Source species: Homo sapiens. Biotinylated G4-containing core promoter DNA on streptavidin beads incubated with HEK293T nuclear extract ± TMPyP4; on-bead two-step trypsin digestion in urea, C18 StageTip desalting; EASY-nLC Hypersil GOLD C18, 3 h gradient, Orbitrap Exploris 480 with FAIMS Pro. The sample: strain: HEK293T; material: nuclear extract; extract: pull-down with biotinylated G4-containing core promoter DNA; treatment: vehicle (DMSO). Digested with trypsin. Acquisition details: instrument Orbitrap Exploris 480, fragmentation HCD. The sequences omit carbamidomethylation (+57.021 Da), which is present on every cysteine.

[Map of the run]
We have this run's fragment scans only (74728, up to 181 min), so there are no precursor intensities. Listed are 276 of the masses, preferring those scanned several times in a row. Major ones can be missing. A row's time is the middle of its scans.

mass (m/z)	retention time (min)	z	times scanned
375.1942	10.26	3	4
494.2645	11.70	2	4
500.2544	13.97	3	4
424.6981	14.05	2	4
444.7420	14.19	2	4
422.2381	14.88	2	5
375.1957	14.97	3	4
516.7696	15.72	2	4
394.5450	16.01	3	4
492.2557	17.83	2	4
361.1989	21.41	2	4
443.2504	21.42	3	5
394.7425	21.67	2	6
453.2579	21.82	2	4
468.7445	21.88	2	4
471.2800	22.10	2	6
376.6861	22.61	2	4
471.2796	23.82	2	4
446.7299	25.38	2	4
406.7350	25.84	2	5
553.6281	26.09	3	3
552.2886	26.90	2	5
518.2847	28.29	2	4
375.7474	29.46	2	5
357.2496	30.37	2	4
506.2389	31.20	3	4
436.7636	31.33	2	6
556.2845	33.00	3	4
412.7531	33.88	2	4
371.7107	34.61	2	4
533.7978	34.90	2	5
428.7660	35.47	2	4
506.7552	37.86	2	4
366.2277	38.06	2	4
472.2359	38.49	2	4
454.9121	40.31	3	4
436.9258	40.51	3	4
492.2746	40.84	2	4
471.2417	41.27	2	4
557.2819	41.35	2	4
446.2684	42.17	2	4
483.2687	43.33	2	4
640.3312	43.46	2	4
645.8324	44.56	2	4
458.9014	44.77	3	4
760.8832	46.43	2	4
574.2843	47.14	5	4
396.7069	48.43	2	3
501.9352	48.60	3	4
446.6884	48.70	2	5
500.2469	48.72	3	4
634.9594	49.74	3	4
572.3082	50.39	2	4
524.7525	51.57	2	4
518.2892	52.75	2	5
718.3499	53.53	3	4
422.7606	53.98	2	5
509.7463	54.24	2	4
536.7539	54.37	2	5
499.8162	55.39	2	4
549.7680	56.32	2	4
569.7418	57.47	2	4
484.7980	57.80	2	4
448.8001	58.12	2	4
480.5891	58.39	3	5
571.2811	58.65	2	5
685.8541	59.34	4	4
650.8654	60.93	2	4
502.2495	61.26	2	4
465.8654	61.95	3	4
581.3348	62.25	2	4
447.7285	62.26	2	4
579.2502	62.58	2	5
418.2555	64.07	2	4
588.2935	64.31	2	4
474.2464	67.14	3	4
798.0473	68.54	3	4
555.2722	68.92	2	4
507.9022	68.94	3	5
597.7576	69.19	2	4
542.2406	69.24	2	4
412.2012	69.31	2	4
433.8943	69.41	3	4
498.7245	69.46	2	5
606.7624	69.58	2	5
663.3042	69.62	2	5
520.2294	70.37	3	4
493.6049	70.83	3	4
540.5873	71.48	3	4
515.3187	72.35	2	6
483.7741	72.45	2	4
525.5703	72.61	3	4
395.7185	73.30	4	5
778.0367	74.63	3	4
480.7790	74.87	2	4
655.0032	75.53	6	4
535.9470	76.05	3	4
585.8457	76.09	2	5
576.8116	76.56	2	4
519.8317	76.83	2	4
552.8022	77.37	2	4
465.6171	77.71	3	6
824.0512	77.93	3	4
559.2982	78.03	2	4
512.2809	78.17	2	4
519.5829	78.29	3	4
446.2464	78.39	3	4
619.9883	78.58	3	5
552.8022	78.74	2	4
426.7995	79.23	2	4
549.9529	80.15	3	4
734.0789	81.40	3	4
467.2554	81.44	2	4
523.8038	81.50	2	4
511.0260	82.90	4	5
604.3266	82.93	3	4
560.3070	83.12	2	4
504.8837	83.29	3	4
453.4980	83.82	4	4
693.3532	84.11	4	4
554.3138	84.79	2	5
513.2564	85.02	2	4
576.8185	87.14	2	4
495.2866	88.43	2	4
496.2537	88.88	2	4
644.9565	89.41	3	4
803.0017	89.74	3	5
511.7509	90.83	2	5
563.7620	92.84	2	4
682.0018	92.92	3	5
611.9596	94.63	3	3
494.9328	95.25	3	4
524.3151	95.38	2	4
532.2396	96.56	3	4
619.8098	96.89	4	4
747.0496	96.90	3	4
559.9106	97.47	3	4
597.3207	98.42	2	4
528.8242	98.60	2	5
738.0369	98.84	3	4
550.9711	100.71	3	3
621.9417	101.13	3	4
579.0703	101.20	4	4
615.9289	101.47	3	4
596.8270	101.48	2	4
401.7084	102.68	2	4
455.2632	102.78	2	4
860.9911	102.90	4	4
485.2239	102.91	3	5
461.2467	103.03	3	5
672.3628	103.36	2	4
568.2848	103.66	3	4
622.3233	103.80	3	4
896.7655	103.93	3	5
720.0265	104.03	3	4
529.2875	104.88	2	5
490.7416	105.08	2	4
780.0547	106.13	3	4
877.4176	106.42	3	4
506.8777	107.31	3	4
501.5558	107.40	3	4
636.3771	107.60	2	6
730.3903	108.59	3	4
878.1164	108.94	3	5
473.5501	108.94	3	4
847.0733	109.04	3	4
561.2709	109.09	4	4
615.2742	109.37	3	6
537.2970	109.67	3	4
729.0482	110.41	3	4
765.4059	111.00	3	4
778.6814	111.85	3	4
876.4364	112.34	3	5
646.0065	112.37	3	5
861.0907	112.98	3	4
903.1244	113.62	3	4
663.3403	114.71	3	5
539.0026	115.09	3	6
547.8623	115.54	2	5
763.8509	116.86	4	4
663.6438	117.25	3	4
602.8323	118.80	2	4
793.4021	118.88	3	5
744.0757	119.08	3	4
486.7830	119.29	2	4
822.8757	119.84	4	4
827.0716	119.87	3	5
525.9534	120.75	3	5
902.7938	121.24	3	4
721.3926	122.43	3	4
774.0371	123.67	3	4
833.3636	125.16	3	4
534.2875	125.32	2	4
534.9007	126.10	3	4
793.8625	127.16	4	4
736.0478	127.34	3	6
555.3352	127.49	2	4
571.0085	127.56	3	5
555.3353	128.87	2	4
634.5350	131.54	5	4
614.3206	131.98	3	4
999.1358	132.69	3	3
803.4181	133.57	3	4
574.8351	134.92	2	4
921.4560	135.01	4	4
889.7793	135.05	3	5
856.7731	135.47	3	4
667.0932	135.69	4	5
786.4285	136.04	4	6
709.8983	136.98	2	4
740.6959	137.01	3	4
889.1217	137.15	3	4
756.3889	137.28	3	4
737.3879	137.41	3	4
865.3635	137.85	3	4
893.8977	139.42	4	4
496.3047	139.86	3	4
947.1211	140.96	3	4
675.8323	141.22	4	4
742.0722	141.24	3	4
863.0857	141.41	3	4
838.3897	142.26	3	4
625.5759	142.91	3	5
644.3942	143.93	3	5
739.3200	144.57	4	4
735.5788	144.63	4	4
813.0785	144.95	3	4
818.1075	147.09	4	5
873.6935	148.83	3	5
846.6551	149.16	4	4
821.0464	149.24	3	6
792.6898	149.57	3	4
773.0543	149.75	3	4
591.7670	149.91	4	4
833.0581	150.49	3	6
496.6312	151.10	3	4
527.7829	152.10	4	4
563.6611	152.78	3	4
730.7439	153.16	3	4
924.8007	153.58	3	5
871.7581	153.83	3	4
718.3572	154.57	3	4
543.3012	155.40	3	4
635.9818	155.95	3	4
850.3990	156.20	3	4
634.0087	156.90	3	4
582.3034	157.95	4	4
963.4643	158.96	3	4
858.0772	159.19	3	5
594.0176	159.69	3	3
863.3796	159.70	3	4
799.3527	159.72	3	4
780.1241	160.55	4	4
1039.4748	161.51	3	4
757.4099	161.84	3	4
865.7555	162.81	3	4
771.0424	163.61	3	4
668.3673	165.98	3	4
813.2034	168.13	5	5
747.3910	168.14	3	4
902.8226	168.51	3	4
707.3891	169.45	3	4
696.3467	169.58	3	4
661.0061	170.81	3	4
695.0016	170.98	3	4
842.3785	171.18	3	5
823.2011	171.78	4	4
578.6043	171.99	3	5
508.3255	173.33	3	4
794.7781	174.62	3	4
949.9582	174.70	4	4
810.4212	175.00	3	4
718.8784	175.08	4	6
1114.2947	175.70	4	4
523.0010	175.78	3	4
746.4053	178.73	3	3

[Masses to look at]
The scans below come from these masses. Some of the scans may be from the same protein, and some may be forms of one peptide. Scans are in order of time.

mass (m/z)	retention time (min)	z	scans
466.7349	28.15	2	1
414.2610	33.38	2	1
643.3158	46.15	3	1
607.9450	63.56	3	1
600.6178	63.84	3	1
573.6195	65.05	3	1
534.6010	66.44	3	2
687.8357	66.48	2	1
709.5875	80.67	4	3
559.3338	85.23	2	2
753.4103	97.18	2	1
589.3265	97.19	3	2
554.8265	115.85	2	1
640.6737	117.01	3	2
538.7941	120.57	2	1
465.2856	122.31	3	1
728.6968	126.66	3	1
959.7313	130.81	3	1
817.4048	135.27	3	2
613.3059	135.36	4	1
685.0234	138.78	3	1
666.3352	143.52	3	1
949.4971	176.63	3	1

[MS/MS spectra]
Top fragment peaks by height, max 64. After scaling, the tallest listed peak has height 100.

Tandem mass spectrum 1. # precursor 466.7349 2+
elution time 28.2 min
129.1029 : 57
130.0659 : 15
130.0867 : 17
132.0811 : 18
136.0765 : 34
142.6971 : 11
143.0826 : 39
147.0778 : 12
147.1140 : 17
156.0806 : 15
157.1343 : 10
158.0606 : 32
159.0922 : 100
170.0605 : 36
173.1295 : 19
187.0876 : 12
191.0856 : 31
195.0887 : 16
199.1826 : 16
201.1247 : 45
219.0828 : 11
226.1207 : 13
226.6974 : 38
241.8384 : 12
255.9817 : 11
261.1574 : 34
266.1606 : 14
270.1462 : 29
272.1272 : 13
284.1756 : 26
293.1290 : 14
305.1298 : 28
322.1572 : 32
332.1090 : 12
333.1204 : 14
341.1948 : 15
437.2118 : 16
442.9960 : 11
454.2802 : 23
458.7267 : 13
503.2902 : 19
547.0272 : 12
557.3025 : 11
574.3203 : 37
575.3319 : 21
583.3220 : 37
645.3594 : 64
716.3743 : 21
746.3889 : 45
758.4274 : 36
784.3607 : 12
Peak assignments: 147.1140 -> y1 +K, 284.1756 -> y2 +H, 341.1948 -> y3 +G, 454.2802 -> y4 +L, 583.3220 -> y5 +E, 746.3889 -> y6 +Y, 129.1029 -> y1-H2O, 130.0867 -> y1-NH3, 266.1606 -> y2-H2O, 322.1572 -> a2, 136.0765 -> immonium Y, 159.0922 -> immonium W
Match: WYELGHK, probability 99%
From: Aspartyl/asparaginyl beta-hydroxylase (ASPH, Q12797)

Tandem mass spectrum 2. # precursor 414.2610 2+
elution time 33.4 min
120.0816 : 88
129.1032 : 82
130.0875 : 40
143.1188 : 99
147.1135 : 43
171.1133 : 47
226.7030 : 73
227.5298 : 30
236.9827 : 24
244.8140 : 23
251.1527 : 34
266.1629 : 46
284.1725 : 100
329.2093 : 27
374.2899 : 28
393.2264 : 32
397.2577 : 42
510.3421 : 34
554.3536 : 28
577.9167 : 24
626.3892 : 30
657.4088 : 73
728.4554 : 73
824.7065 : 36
Peak assignments: 147.1135 -> y1 +K, 284.1725 -> y2 +H, 397.2577 -> y3 +L, 510.3421 -> y4 +L, 657.4088 -> y5 +F, 329.2093 -> y5^2, 728.4554 -> y6 +A, 171.1133 -> b2 +VA, 129.1032 -> y1-H2O, 130.0875 -> y1-NH3, 266.1629 -> y2-H2O, 143.1188 -> a2, 251.1527 -> int. LH, 120.0816 -> immonium F
Match: VAFLLHK, probability 99%
From: Centromere protein L (CENPL, Q8N0S6)

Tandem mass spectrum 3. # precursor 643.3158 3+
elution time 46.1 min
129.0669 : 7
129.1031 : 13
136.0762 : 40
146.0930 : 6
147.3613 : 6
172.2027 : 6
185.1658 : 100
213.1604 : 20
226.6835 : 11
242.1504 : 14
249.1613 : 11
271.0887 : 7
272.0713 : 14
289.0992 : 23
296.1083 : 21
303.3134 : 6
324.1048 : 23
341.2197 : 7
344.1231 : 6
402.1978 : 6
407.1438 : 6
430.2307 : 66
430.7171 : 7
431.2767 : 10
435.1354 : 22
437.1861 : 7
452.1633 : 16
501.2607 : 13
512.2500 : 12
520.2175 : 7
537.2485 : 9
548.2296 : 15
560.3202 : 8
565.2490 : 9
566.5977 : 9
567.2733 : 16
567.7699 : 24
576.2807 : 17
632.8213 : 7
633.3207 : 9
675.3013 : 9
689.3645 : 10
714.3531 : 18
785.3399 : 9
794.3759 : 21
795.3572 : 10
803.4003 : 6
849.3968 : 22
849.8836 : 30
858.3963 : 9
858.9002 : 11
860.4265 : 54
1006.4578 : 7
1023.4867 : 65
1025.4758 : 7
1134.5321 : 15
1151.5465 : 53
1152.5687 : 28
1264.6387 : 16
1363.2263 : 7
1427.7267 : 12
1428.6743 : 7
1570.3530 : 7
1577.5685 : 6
Peak assignments: 431.2767 -> y3 +QRK, 560.3202 -> y4 +E, 689.3645 -> y5 +E, 803.4003 -> y6 +N, 402.1978 -> y6^2, 860.4265 -> y7 +G, 430.7171 -> y7^2, 1023.4867 -> y8 +Y, 512.2500 -> y8^2, 1151.5465 -> y9 +Q, 576.2807 -> y9^2, 1264.6387 -> y10 +I, 632.8213 -> y10^2, 1427.7267 -> y11 +Y, 714.3531 -> y11^2, 794.3759 -> y12^2 +C, 858.3963 -> y13^2 +Q, 213.1604 -> b2 +VI, 341.2197 -> b3 +Q, 501.2607 -> b4 +C, 129.1031 -> y1-H2O, 1006.4578 -> y8-NH3, 1134.5321 -> y9-NH3, 567.2733 -> y9-H2O^2, 567.7699 -> y9-NH3^2, 849.3968 -> y13-H2O^2, 849.8836 -> y13-NH3^2, 185.1658 -> a2, 242.1504 -> int. IQ, 289.0992 -> int. QC, 296.1083 -> int. CY-CO, 324.1048 -> int. CY, 437.1861 -> int. CYI, 452.1633 -> int. QCY, 565.2490 -> int. IQCY, 136.0762 -> immonium Y, 633.3207 -> y10^2 iso1, 858.9002 -> y13^2 iso1
Match: VIQCYIQYGNEEQRK, probability 99%
From: Pumilio homolog 3 (PUM3, Q15397)

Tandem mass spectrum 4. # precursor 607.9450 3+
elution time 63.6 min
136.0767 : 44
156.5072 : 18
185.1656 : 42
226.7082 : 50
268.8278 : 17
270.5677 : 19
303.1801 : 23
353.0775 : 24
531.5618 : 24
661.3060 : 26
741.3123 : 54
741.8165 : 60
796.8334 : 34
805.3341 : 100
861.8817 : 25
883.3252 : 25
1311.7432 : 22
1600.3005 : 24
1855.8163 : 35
Peak assignments: 303.1801 -> y2 +QR, 661.3060 -> y10^2, 741.3123 -> y11^2 +C, 805.3341 -> y12^2 +Q, 861.8817 -> y13^2 +I, 796.8334 -> y12-NH3^2, 185.1656 -> a2, 136.0767 -> immonium Y, 741.8165 -> y11^2 iso1
Match: VIQCYIQYGNEEQR, carrying a sodium ion in place of a proton (+21.982 Da) at an undetermined site, probability 40%; else anything else, probability 60%
From: Pumilio homolog 3 (PUM3, Q15397), if the peptide is right

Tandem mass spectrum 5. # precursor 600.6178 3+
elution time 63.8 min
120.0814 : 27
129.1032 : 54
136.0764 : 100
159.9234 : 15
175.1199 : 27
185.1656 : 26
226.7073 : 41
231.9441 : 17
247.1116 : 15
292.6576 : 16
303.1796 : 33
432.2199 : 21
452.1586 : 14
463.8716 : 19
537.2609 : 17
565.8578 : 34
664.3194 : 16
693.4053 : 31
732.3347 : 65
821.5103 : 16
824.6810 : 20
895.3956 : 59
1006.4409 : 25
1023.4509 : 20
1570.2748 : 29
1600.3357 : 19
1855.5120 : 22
Relative to scan 3, this peptide measures about 128.09 Da lighter. Moved by the same mass: scan 3's y3 to 303.1796 (y2 here), y4 to 432.2199 (y3 here), y7 to 732.3347 (y6 here), y8 to 895.3956 (y7 here), y9 to 1023.4509 (y8 here).
Peak assignments: 175.1199 -> y1 +R, 303.1796 -> y2 +Q, 432.2199 -> y3 +E, 732.3347 -> y6 +GNE, 895.3956 -> y7 +Y, 1023.4509 -> y8 +Q, 664.3194 -> b5, 1006.4409 -> y8-NH3, 185.1656 -> a2, 136.0764 -> immonium Y
Match: VIQCYIQYGNEEQR, probability 99%
From: Pumilio homolog 3 (PUM3, Q15397)

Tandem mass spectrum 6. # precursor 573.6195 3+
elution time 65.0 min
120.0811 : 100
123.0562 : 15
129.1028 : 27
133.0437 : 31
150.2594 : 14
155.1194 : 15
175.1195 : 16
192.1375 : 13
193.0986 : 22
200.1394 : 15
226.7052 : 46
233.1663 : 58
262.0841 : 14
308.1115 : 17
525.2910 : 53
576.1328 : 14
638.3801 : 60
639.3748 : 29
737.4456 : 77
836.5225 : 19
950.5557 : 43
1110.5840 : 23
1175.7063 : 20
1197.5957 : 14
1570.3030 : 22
Peak assignments: 175.1195 -> y1 +R, 525.2910 -> y4 +NHV, 638.3801 -> y5 +L, 737.4456 -> y6 +V, 836.5225 -> y7 +V, 950.5557 -> y8 +N, 1110.5840 -> y9 +C, 233.1663 -> a2, 262.0841 -> int. CT, 120.0811 -> immonium F, 133.0437 -> immonium C(cam)
Match: LFCTSCNVVLNHVR, probability 99%
From: CGG triplet repeat-binding protein 1 (CGGBP1, Q9UFW8)

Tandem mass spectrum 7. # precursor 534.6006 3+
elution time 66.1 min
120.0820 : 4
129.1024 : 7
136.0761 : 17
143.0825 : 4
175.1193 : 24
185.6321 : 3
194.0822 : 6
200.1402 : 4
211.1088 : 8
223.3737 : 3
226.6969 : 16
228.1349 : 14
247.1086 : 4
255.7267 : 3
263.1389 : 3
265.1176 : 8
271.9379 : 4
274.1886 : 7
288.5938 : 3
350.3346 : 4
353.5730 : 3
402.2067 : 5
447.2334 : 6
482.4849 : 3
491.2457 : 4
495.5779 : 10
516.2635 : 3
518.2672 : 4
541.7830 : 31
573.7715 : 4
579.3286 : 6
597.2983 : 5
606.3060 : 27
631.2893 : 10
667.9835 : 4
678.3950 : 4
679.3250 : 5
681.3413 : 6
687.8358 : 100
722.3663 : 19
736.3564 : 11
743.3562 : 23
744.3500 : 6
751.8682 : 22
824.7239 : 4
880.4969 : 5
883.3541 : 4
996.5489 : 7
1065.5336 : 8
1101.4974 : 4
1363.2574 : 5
Peak assignments: 175.1193 -> y1 +R, 274.1886 -> y2 +V, 722.3663 -> y6, 541.7830 -> y9^2 +GFR, 606.3060 -> y10^2 +E, 687.8358 -> y11^2 +Y, 751.8682 -> y12^2 +Q, 228.1349 -> b2 +VQ, 1065.5336 -> y9-NH3, 597.2983 -> y10-H2O^2, 679.3250 -> y11-NH3^2, 743.3562 -> y12-NH3^2, 211.1088 -> b2-NH3, 200.1402 -> a2, 263.1389 -> int. YV, 120.0820 -> immonium F, 136.0761 -> immonium Y
Match: VQYEGFRPGMYVR, probability 99%
From: Ribosome biogenesis protein BMS1 homolog (BMS1, Q14692)

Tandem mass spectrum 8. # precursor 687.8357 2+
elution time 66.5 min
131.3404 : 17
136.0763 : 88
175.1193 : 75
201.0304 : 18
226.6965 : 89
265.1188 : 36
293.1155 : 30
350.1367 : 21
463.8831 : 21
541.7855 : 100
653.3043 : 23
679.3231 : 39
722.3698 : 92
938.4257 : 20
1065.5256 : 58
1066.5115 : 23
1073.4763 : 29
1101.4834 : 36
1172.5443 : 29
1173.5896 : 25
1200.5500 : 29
Against scan 7, the neutral mass is about 227.12 Da lighter. Recurring here: that scan's y1, y6 and y9^2.
Peak assignments: 175.1193 -> y1 +R, 722.3698 -> y6, 541.7855 -> y9^2 +GFR, 293.1155 -> b2 +YE, 350.1367 -> b3 +G, 653.3043 -> b5 +FR, 938.4257 -> b8 +PGM, 1101.4834 -> b9 +Y, 1200.5500 -> b10 +V, 1065.5256 -> y9-NH3, 265.1188 -> a2, 679.3231 -> precursor-NH3^2, 136.0763 -> immonium Y
Match: YEGFRPGMYVR, probability 99%
From: Ribosome biogenesis protein BMS1 homolog (BMS1, Q14692)

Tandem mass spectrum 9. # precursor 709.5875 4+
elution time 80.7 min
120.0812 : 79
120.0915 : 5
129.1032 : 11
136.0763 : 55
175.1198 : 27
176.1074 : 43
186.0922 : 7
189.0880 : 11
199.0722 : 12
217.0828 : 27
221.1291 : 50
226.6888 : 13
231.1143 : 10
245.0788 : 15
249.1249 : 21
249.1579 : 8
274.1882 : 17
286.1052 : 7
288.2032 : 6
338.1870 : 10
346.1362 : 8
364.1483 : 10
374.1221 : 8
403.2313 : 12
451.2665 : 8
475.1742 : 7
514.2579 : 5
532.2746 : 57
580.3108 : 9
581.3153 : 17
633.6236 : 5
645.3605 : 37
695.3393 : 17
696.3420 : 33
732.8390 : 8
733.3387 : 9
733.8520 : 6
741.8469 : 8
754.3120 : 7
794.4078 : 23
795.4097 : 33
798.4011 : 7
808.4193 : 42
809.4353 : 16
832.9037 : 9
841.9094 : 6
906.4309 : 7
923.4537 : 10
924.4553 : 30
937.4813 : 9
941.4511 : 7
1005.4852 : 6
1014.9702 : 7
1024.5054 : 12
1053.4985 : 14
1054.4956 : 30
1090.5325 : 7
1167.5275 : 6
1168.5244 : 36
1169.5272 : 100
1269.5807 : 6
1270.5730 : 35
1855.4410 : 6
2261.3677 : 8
Peak assignments: 175.1198 -> y1 +R, 274.1882 -> y2 +V, 403.2313 -> y3 +E, 532.2746 -> y4 +E, 645.3605 -> y5 +I, 808.4193 -> y6 +Y, 937.4813 -> y7 +E, 1024.5054 -> y8 +S, 754.3120 -> b6, 741.8469 -> b13^2, 798.4011 -> b14^2 +L, 841.9094 -> b15^2 +S, 906.4309 -> b16^2 +E, 633.6236 -> b17^3 +S, 514.2579 -> y4-H2O, 1090.5325 -> y19-NH3^2, 732.8390 -> b13-H2O^2, 733.3387 -> b13-NH3^2, 832.9037 -> b15-H2O^2, 136.0763 -> immonium Y
Match: KMYSEDKPLSSESLSESEYIEEVR, probability 90%
From: Protein FAM133B (FAM133B, Q5BKY9)

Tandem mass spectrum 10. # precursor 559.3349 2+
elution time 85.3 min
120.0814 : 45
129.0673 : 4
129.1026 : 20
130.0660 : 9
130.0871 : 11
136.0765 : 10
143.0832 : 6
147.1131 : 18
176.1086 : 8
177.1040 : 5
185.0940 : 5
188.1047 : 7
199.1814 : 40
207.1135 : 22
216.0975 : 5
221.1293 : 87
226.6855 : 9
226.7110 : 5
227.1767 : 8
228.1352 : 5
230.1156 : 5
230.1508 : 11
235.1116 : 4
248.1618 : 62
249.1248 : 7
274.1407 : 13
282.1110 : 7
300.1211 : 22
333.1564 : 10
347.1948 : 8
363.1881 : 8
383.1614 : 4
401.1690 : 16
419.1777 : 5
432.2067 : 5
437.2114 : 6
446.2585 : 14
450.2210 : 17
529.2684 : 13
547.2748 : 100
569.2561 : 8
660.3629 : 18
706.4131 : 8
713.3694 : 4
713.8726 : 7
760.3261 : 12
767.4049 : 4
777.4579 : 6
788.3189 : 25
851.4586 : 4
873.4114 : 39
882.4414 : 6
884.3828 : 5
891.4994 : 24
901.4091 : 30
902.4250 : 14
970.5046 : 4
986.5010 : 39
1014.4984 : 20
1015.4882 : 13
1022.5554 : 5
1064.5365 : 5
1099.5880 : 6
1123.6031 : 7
Peak assignments: 147.1131 -> y1 +K, 347.1948 -> y3 +AE, 446.2585 -> y4 +V, 706.4131 -> y6 +FI, 777.4579 -> y7 +A, 891.4994 -> y8 +N, 227.1767 -> b2 +LL, 129.1026 -> y1-H2O, 130.0871 -> y1-NH3, 199.1814 -> a2, 120.0814 -> immonium F
Match: LLNAFIVAEK, probability 99%
From: Centromere protein L (CENPL, Q8N0S6)

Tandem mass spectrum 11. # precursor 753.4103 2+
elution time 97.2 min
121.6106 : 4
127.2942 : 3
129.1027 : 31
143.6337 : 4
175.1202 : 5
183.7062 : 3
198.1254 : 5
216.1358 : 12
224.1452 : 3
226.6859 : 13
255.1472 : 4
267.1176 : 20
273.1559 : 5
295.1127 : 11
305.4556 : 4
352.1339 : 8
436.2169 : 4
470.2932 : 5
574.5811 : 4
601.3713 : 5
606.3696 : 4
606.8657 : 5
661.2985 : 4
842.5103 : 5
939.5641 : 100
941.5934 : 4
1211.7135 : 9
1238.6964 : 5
Peak assignments: 175.1202 -> y1 +R, 601.3713 -> y5, 842.5103 -> y7 +QI, 939.5641 -> y8 +P, 470.2932 -> y8^2, 1211.7135 -> y11 +GSK, 606.3696 -> y11^2, 295.1127 -> b2 +MY, 352.1339 -> b3 +G, 267.1176 -> a2, 198.1254 -> int. SK-H2O, 216.1358 -> int. SK, 255.1472 -> int. GSK-H2O, 273.1559 -> int. GSK, 606.8657 -> y11^2 iso1
Match: MYGSKPQIAEIIR, probability 99%
From: Pumilio homolog 3 (PUM3, Q15397)

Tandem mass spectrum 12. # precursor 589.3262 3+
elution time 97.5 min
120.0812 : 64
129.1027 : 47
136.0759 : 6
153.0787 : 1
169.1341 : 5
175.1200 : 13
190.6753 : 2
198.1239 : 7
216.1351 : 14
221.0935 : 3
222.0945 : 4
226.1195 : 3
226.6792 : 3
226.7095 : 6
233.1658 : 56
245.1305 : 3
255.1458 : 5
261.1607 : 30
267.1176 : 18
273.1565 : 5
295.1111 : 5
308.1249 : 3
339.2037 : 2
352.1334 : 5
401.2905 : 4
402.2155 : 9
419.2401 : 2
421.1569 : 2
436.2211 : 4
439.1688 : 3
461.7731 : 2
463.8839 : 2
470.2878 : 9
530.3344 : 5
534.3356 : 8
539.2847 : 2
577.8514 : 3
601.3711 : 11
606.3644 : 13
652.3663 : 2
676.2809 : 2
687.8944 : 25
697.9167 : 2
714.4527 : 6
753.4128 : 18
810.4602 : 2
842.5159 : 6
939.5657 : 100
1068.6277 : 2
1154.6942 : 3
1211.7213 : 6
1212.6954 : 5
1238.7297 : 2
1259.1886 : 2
Against scan 11, this peptide measures about 260.15 Da heavier. Shared peaks include scan 11's y1, y5, y7, y8, y8^2, y11 and y11^2.
Peak assignments: 175.1200 -> y1 +R, 401.2905 -> y3 +II, 530.3344 -> y4 +E, 601.3711 -> y5 +A, 714.4527 -> y6 +I, 842.5159 -> y7 +Q, 939.5657 -> y8 +P, 470.2878 -> y8^2, 534.3356 -> y9^2 +K, 1154.6942 -> y10 +S, 577.8514 -> y10^2, 1211.7213 -> y11 +G, 606.3644 -> y11^2, 687.8944 -> y12^2 +Y, 753.4128 -> y13^2 +M, 261.1607 -> b2 +FL, 461.7731 -> y8-NH3^2, 233.1658 -> a2, 198.1239 -> int. PQ-CO, 216.1351 -> int. SK, 221.0935 -> int. YG, 226.1195 -> int. PQ, 255.1458 -> int. GSK-H2O, 267.1176 -> int. MY-CO, 273.1565 -> int. GSK, 295.1111 -> int. MY, 308.1249 -> int. YGS, 339.2037 -> int. PQI, 352.1334 -> int. MYG, 436.2211 -> int. YGSK, 439.1688 -> int. MYGS, 539.2847 -> int. PQIAE, 652.3663 -> int. PQIAEI, 120.0812 -> immonium F, 136.0759 -> immonium Y
Match: FLMYGSKPQIAEIIR, probability 99%
From: Pumilio homolog 3 (PUM3, Q15397)

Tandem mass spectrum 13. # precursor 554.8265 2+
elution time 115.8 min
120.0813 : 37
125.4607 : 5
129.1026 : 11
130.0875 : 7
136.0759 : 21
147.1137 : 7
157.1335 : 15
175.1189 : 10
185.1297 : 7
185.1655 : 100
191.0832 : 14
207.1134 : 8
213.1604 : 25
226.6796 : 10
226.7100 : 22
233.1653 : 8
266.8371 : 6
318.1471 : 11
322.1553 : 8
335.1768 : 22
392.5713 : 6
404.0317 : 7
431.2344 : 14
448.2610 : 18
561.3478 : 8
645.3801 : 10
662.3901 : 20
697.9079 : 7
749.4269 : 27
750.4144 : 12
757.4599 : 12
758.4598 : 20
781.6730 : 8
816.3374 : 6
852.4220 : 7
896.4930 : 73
Peak assignments: 147.1137 -> y1 +K, 335.1768 -> y3 +GM, 448.2610 -> y4 +L, 561.3478 -> y5 +L, 662.3901 -> y6 +T, 749.4269 -> y7 +S, 896.4930 -> y8 +F, 213.1604 -> b2 +VI, 129.1026 -> y1-H2O, 130.0875 -> y1-NH3, 318.1471 -> y3-NH3, 431.2344 -> y4-NH3, 185.1655 -> a2, 120.0813 -> immonium F
Match: VIFSTLLGMK, probability 99%
From: Centromere protein L (CENPL, Q8N0S6)

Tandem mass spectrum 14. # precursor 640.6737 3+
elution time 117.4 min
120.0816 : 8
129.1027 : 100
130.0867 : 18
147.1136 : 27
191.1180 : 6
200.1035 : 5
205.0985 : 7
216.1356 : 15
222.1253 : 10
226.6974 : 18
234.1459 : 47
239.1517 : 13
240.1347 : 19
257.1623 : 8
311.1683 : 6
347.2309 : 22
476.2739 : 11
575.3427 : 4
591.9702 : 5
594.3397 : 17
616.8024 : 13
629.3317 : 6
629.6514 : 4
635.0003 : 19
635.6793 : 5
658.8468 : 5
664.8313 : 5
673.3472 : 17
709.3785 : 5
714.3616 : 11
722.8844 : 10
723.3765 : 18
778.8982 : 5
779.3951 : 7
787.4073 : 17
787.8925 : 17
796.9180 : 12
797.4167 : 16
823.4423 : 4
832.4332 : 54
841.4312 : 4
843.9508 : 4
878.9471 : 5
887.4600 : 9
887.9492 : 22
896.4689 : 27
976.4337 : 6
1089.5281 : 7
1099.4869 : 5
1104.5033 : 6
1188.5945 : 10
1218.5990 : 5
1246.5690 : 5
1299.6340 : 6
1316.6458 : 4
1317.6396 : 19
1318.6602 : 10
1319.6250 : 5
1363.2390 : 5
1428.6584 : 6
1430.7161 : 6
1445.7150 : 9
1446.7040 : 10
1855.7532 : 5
Peak assignments: 147.1136 -> y1 +K, 234.1459 -> y2 +S, 347.2309 -> y3 +L, 476.2739 -> y4 +E, 575.3427 -> y5 +V, 594.3397 -> y10^2, 723.3765 -> y12^2 +EE, 796.9180 -> y13^2 +F, 832.4332 -> y14^2 +A, 896.4689 -> y15^2 +Q, 257.1623 -> b2 +KQ, 616.8024 -> b10^2, 673.3472 -> b11^2 +L, 722.8844 -> b12^2 +V, 787.4073 -> b13^2 +E, 843.9508 -> b14^2 +L, 887.4600 -> b15^2 +S, 129.1027 -> y1-H2O, 130.0867 -> y1-NH3, 216.1356 -> y2-H2O, 887.9492 -> y15-NH3^2, 239.1517 -> b2-H2O, 240.1347 -> b2-NH3, 311.1683 -> b3-NH3, 664.8313 -> b11-NH3^2, 714.3616 -> b12-NH3^2, 878.9471 -> b15-NH3^2, 635.0003 -> precursor-NH3^3, 200.1035 -> int. QA, 120.0816 -> immonium F, 797.4167 -> y13^2 iso1
Match: KQAFEELRDDLVELSK, probability 99%
From: Pumilio homolog 3 (PUM3, Q15397)

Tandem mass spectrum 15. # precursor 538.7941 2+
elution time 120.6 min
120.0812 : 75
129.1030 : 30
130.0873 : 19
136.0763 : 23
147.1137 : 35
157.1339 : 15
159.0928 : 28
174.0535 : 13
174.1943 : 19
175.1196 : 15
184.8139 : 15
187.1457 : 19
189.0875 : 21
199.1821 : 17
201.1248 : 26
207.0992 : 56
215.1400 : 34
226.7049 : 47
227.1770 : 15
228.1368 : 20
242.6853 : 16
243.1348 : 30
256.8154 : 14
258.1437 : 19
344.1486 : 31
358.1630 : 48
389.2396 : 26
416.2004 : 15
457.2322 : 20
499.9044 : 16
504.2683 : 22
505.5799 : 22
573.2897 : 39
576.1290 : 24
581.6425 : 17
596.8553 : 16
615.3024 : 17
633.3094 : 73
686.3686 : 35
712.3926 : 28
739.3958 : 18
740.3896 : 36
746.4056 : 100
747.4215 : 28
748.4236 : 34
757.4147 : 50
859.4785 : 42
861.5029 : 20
Peak assignments: no ion series assigned
Match: not identified

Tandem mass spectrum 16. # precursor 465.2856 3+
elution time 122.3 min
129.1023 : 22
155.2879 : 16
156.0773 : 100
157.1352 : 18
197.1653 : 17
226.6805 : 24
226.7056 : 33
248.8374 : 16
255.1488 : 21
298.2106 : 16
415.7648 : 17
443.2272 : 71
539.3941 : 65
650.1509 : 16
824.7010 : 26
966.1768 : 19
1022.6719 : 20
Peak assignments: 156.0773 -> y1 +H, 255.1488 -> y2 +V, 443.2272 -> y4 +ST, 539.3941 -> b5, 298.2106 -> int. ILA
Match: KILALLDALSTVH, probability 90%
From: Ribosome biogenesis protein BMS1 homolog (BMS1, Q14692)

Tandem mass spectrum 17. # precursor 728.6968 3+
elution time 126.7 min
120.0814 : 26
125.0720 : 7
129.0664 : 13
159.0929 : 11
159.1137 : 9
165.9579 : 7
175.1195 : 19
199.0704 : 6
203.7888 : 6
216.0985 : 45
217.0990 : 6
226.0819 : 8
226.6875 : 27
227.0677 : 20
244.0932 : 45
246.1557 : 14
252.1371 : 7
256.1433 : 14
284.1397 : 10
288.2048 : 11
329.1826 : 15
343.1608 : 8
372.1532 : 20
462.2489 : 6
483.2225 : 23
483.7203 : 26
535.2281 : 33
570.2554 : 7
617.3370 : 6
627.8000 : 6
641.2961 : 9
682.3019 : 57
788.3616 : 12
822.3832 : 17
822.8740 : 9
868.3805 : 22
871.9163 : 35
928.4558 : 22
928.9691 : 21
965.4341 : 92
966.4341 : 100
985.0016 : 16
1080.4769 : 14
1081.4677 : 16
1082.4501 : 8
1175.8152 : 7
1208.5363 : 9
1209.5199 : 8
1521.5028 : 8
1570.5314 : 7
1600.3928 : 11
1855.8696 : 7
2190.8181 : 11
Peak assignments: 175.1195 -> y1 +R, 288.2048 -> y2 +L, 682.3019 -> y5 +QD(+21.98)E, 822.3832 -> y13^2, 871.9163 -> y14^2 +V, 1855.8696 -> y15 +I, 928.4558 -> y15^2, 985.0016 -> y16^2 +L, 216.0985 -> b2 +TN, 329.1826 -> b3 +L, 199.0704 -> b2-NH3
Match: TNLIVNYLPQNMTQDELR with a sodium ion in place of a proton (+21.982 Da) (unlocalised), probability 40%; else anything else, probability 60%
From: ELAV-like protein 1 (ELAVL1, Q15717), if the peptide is right

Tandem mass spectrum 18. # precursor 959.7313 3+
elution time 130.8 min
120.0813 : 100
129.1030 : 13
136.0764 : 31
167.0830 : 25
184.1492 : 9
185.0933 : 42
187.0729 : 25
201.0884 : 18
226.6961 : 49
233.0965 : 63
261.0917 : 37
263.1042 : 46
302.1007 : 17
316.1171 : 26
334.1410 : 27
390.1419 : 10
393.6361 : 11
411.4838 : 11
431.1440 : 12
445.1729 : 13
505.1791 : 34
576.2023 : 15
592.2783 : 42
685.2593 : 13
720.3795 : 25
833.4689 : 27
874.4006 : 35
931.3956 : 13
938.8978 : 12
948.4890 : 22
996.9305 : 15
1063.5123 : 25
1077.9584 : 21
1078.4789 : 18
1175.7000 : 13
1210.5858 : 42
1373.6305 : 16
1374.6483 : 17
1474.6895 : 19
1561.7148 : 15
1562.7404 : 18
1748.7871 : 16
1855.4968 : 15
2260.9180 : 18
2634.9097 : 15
Peak assignments: 592.2783 -> y5, 720.3795 -> y6 +K, 833.4689 -> y7 +L, 948.4890 -> y8 +D, 1063.5123 -> y9 +D, 1210.5858 -> y10 +F, 1373.6305 -> y11 +Y, 1474.6895 -> y12 +T, 1561.7148 -> y13 +S, 874.4006 -> y15^2 +GE, 1077.9584 -> y18^2 +YDE, 261.0917 -> b2 +EM, 129.1030 -> y1-H2O, 390.1419 -> b3-H2O, 505.1791 -> b4-H2O, 576.2023 -> b5-H2O, 233.0965 -> a2, 187.0729 -> int. DA, 201.0884 -> int. AE, 263.1042 -> int. FD, 302.1007 -> int. DEG, 316.1171 -> int. DAE, 334.1410 -> int. FDA, 431.1440 -> int. DEGE, 120.0813 -> immonium F, 136.0764 -> immonium Y
Match: EMFDAEYDEGESTYFDDLKGEMQK, probability 99%
From: Ribosome biogenesis protein BMS1 homolog (BMS1, Q14692)

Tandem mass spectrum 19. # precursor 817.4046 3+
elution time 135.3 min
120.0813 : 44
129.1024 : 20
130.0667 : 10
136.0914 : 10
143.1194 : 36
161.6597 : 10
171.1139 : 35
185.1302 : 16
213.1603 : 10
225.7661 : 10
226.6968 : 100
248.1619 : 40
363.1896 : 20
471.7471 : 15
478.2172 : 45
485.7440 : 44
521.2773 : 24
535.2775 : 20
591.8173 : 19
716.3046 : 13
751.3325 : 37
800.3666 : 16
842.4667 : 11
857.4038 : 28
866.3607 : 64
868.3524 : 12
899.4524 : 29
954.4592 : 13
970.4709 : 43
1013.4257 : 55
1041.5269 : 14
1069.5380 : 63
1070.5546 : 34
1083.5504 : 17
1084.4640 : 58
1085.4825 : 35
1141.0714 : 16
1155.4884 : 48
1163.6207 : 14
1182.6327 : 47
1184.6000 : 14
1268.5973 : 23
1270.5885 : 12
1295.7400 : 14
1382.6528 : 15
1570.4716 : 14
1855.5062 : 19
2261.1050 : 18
Peak assignments: 248.1619 -> y2 +TK, 363.1896 -> y3 +D, 478.2172 -> y4 +D, 751.3325 -> y6 +CI, 866.3607 -> y7 +D, 1013.4257 -> y8 +F, 1084.4640 -> y9 +A, 1155.4884 -> y10 +A, 1268.5973 -> y11 +L, 1083.5504 -> y19^2, 171.1139 -> b2 +VA, 857.4038 -> b8, 970.4709 -> b9 +L, 485.7440 -> b9^2, 1069.5380 -> b10 +V, 535.2775 -> b10^2, 1182.6327 -> b11 +L, 591.8173 -> b11^2, 129.1024 -> y1-H2O, 143.1194 -> a2, 185.1302 -> int. LA, 213.1603 -> int. LV, 120.0813 -> immonium F
Match: VANGQYSHLVLLAAFDCIDDTK, probability 99%
From: Pumilio homolog 3 (PUM3, Q15397)

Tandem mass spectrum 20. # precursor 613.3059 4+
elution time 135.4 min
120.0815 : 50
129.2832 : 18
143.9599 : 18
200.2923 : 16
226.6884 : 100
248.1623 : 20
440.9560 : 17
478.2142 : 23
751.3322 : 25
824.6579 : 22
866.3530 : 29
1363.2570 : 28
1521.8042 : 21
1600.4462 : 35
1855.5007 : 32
The same neutral mass as scan 19, at another charge and at about the same time. Recurring here: scan 19's y2, y4, y6 and y7.
Peak assignments: 248.1623 -> y2 +TK, 478.2142 -> y4 +DD, 751.3322 -> y6 +CI, 866.3530 -> y7 +D, 120.0815 -> immonium F
Match: VANGQYSHLVLLAAFDCIDDTK, probability 60%; else anything else, probability 40%
From: Pumilio homolog 3 (PUM3, Q15397), if the peptide is right

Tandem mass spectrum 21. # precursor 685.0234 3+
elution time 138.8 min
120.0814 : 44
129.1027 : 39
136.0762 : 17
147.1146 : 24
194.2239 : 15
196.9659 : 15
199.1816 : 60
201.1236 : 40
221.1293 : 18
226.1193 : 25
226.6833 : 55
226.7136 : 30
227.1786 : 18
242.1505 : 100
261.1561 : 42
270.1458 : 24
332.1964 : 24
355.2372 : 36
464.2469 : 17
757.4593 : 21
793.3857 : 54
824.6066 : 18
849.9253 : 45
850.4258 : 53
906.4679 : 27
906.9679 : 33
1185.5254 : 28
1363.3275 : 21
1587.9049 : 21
Peak assignments: 147.1146 -> y1 +K, 261.1561 -> y2 +N, 332.1964 -> y3 +A, 1185.5254 -> y10, 793.3857 -> y14^2, 849.9253 -> y15^2 +L, 906.4679 -> y16^2 +I, 242.1505 -> b3 +GAI, 355.2372 -> b4 +I, 129.1027 -> y1-H2O, 850.4258 -> y15^2 iso1, 906.9679 -> y16^2 iso1
Match: GAIILSSLLQSCDLEVANK with a sodium ion in place of a proton (+21.982 Da); the site is not settled, probability 40%; else anything else, probability 60%
From: Pumilio homolog 3 (PUM3, Q15397), if the peptide is right

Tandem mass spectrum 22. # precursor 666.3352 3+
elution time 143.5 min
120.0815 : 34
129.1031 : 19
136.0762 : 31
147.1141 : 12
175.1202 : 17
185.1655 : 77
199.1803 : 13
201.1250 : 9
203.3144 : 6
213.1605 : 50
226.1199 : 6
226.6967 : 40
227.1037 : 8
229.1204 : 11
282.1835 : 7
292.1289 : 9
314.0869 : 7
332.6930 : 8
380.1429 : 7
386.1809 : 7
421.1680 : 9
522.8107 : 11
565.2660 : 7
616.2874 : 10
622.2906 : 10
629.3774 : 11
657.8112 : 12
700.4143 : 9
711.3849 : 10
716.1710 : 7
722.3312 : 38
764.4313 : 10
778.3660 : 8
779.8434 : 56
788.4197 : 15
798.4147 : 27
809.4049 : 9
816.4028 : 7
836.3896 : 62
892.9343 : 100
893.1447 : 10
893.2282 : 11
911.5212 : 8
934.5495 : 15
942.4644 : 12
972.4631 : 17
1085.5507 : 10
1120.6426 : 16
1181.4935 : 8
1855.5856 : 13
Peak assignments: 175.1202 -> y1 +R, 629.3774 -> y6, 700.4143 -> y7 +A, 622.2906 -> y12^2, 657.8112 -> y13^2 +A, 722.3312 -> y14^2 +E, 779.8434 -> y15^2 +D, 836.3896 -> y16^2 +L, 892.9343 -> y17^2 +I, 942.4644 -> y18^2 +V, 213.1605 -> b2 +IV, 185.1655 -> a2, 201.1250 -> int. LD-CO, 229.1204 -> int. LD
Match: IVILDEADSMTSAAQAALR plus a sodium ion in place of a proton (+21.982 Da), site not determined, probability 90%
From: Replication factor C subunit 4 (RFC4, P35249)

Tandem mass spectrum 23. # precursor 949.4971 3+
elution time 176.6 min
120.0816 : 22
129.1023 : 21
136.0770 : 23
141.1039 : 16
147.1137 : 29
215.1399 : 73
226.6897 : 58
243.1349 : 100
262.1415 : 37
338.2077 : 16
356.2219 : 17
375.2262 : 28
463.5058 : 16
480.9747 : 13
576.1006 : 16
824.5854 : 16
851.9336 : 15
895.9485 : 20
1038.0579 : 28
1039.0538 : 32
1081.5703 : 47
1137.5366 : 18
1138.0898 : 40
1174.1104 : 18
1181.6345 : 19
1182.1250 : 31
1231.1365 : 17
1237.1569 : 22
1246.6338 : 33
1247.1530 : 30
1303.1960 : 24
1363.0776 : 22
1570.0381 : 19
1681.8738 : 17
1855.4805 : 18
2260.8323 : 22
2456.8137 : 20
Peak assignments: 147.1137 -> y1 +K, 262.1415 -> y2 +D, 375.2262 -> y3 +L, 1038.0579 -> y18^2, 1081.5703 -> y19^2 +S, 1138.0898 -> y20^2 +I, 1181.6345 -> y21^2 +S, 243.1349 -> b2 +EL, 356.2219 -> b3 +L, 129.1023 -> y1-H2O, 1237.1569 -> y22-H2O^2, 338.2077 -> b3-H2O, 215.1399 -> a2, 136.0770 -> immonium Y
Match: ELLESISPALLSYLQEHAQEVVLDK plus a sodium ion in place of a proton (+21.982 Da), site not determined, probability 40%; else anything else, probability 60%
From: Pumilio homolog 3 (PUM3, Q15397), if the peptide is right

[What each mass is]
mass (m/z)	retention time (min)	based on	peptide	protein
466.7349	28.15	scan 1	WYELGHK	ASPH
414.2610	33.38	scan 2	VAFLLHK	CENPL
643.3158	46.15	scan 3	VIQCYIQYGNEEQRK	PUM3
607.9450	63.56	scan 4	VIQCYIQYGNEEQR with a sodium ion in place of a proton (+21.982 Da) (unlocalised) (only a guess)	PUM3, if the peptide is right
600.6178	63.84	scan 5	VIQCYIQYGNEEQR	PUM3
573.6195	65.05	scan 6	LFCTSCNVVLNHVR	CGGBP1
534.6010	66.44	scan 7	VQYEGFRPGMYVR	BMS1
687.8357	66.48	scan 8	YEGFRPGMYVR	BMS1
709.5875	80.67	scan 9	KMYSEDKPLSSESLSESEYIEEVR	FAM133B
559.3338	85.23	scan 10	LLNAFIVAEK	CENPL
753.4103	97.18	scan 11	MYGSKPQIAEIIR	PUM3
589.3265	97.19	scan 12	FLMYGSKPQIAEIIR	PUM3
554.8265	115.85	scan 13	VIFSTLLGMK	CENPL
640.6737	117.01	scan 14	KQAFEELRDDLVELSK	PUM3
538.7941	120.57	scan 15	unlabelled	-
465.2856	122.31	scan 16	KILALLDALSTVH	BMS1
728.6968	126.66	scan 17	TNLIVNYLPQNMTQDELR + a sodium ion in place of a proton (+21.982 Da) (site open) (only a guess)	ELAVL1, if the peptide is right
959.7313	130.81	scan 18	EMFDAEYDEGESTYFDDLKGEMQK	BMS1
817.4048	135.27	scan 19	VANGQYSHLVLLAAFDCIDDTK	PUM3
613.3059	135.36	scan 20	VANGQYSHLVLLAAFDCIDDTK (uncertain)	PUM3, if the peptide is right
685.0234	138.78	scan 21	GAIILSSLLQSCDLEVANK and a sodium ion in place of a proton (+21.982 Da), position not fixed by the fragments (only a guess)	PUM3, if the peptide is right
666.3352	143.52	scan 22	IVILDEADSMTSAAQAALR with a sodium ion in place of a proton (+21.982 Da) (unlocalised)	RFC4
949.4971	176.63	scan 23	ELLESISPALLSYLQEHAQEVVLDK with a sodium ion in place of a proton (+21.982 Da); the site is not settled (only a guess)	PUM3, if the peptide is right

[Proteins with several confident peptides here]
- Scans 2, 10 and 13: 3 peptides of Centromere protein L (CENPL, Q8N0S6). These scans cover residues 64-70, 94-103 and 119-128 of its 344 residues.
- Scans 3, 5, 11, 12, 14 and 19: 6 peptides of Pumilio homolog 3 (PUM3, Q15397). These scans cover residues 182-211, 222-236 and 394-415 of its 648 residues. Scans 4, 20, 21 and 23 may belong here too.
- Scans 7, 8, 16 and 18: 4 peptides of Ribosome biogenesis protein BMS1 homolog (BMS1, Q14692). These scans cover residues 834-857, 875-887 and 1206-1218 of its 1282 residues.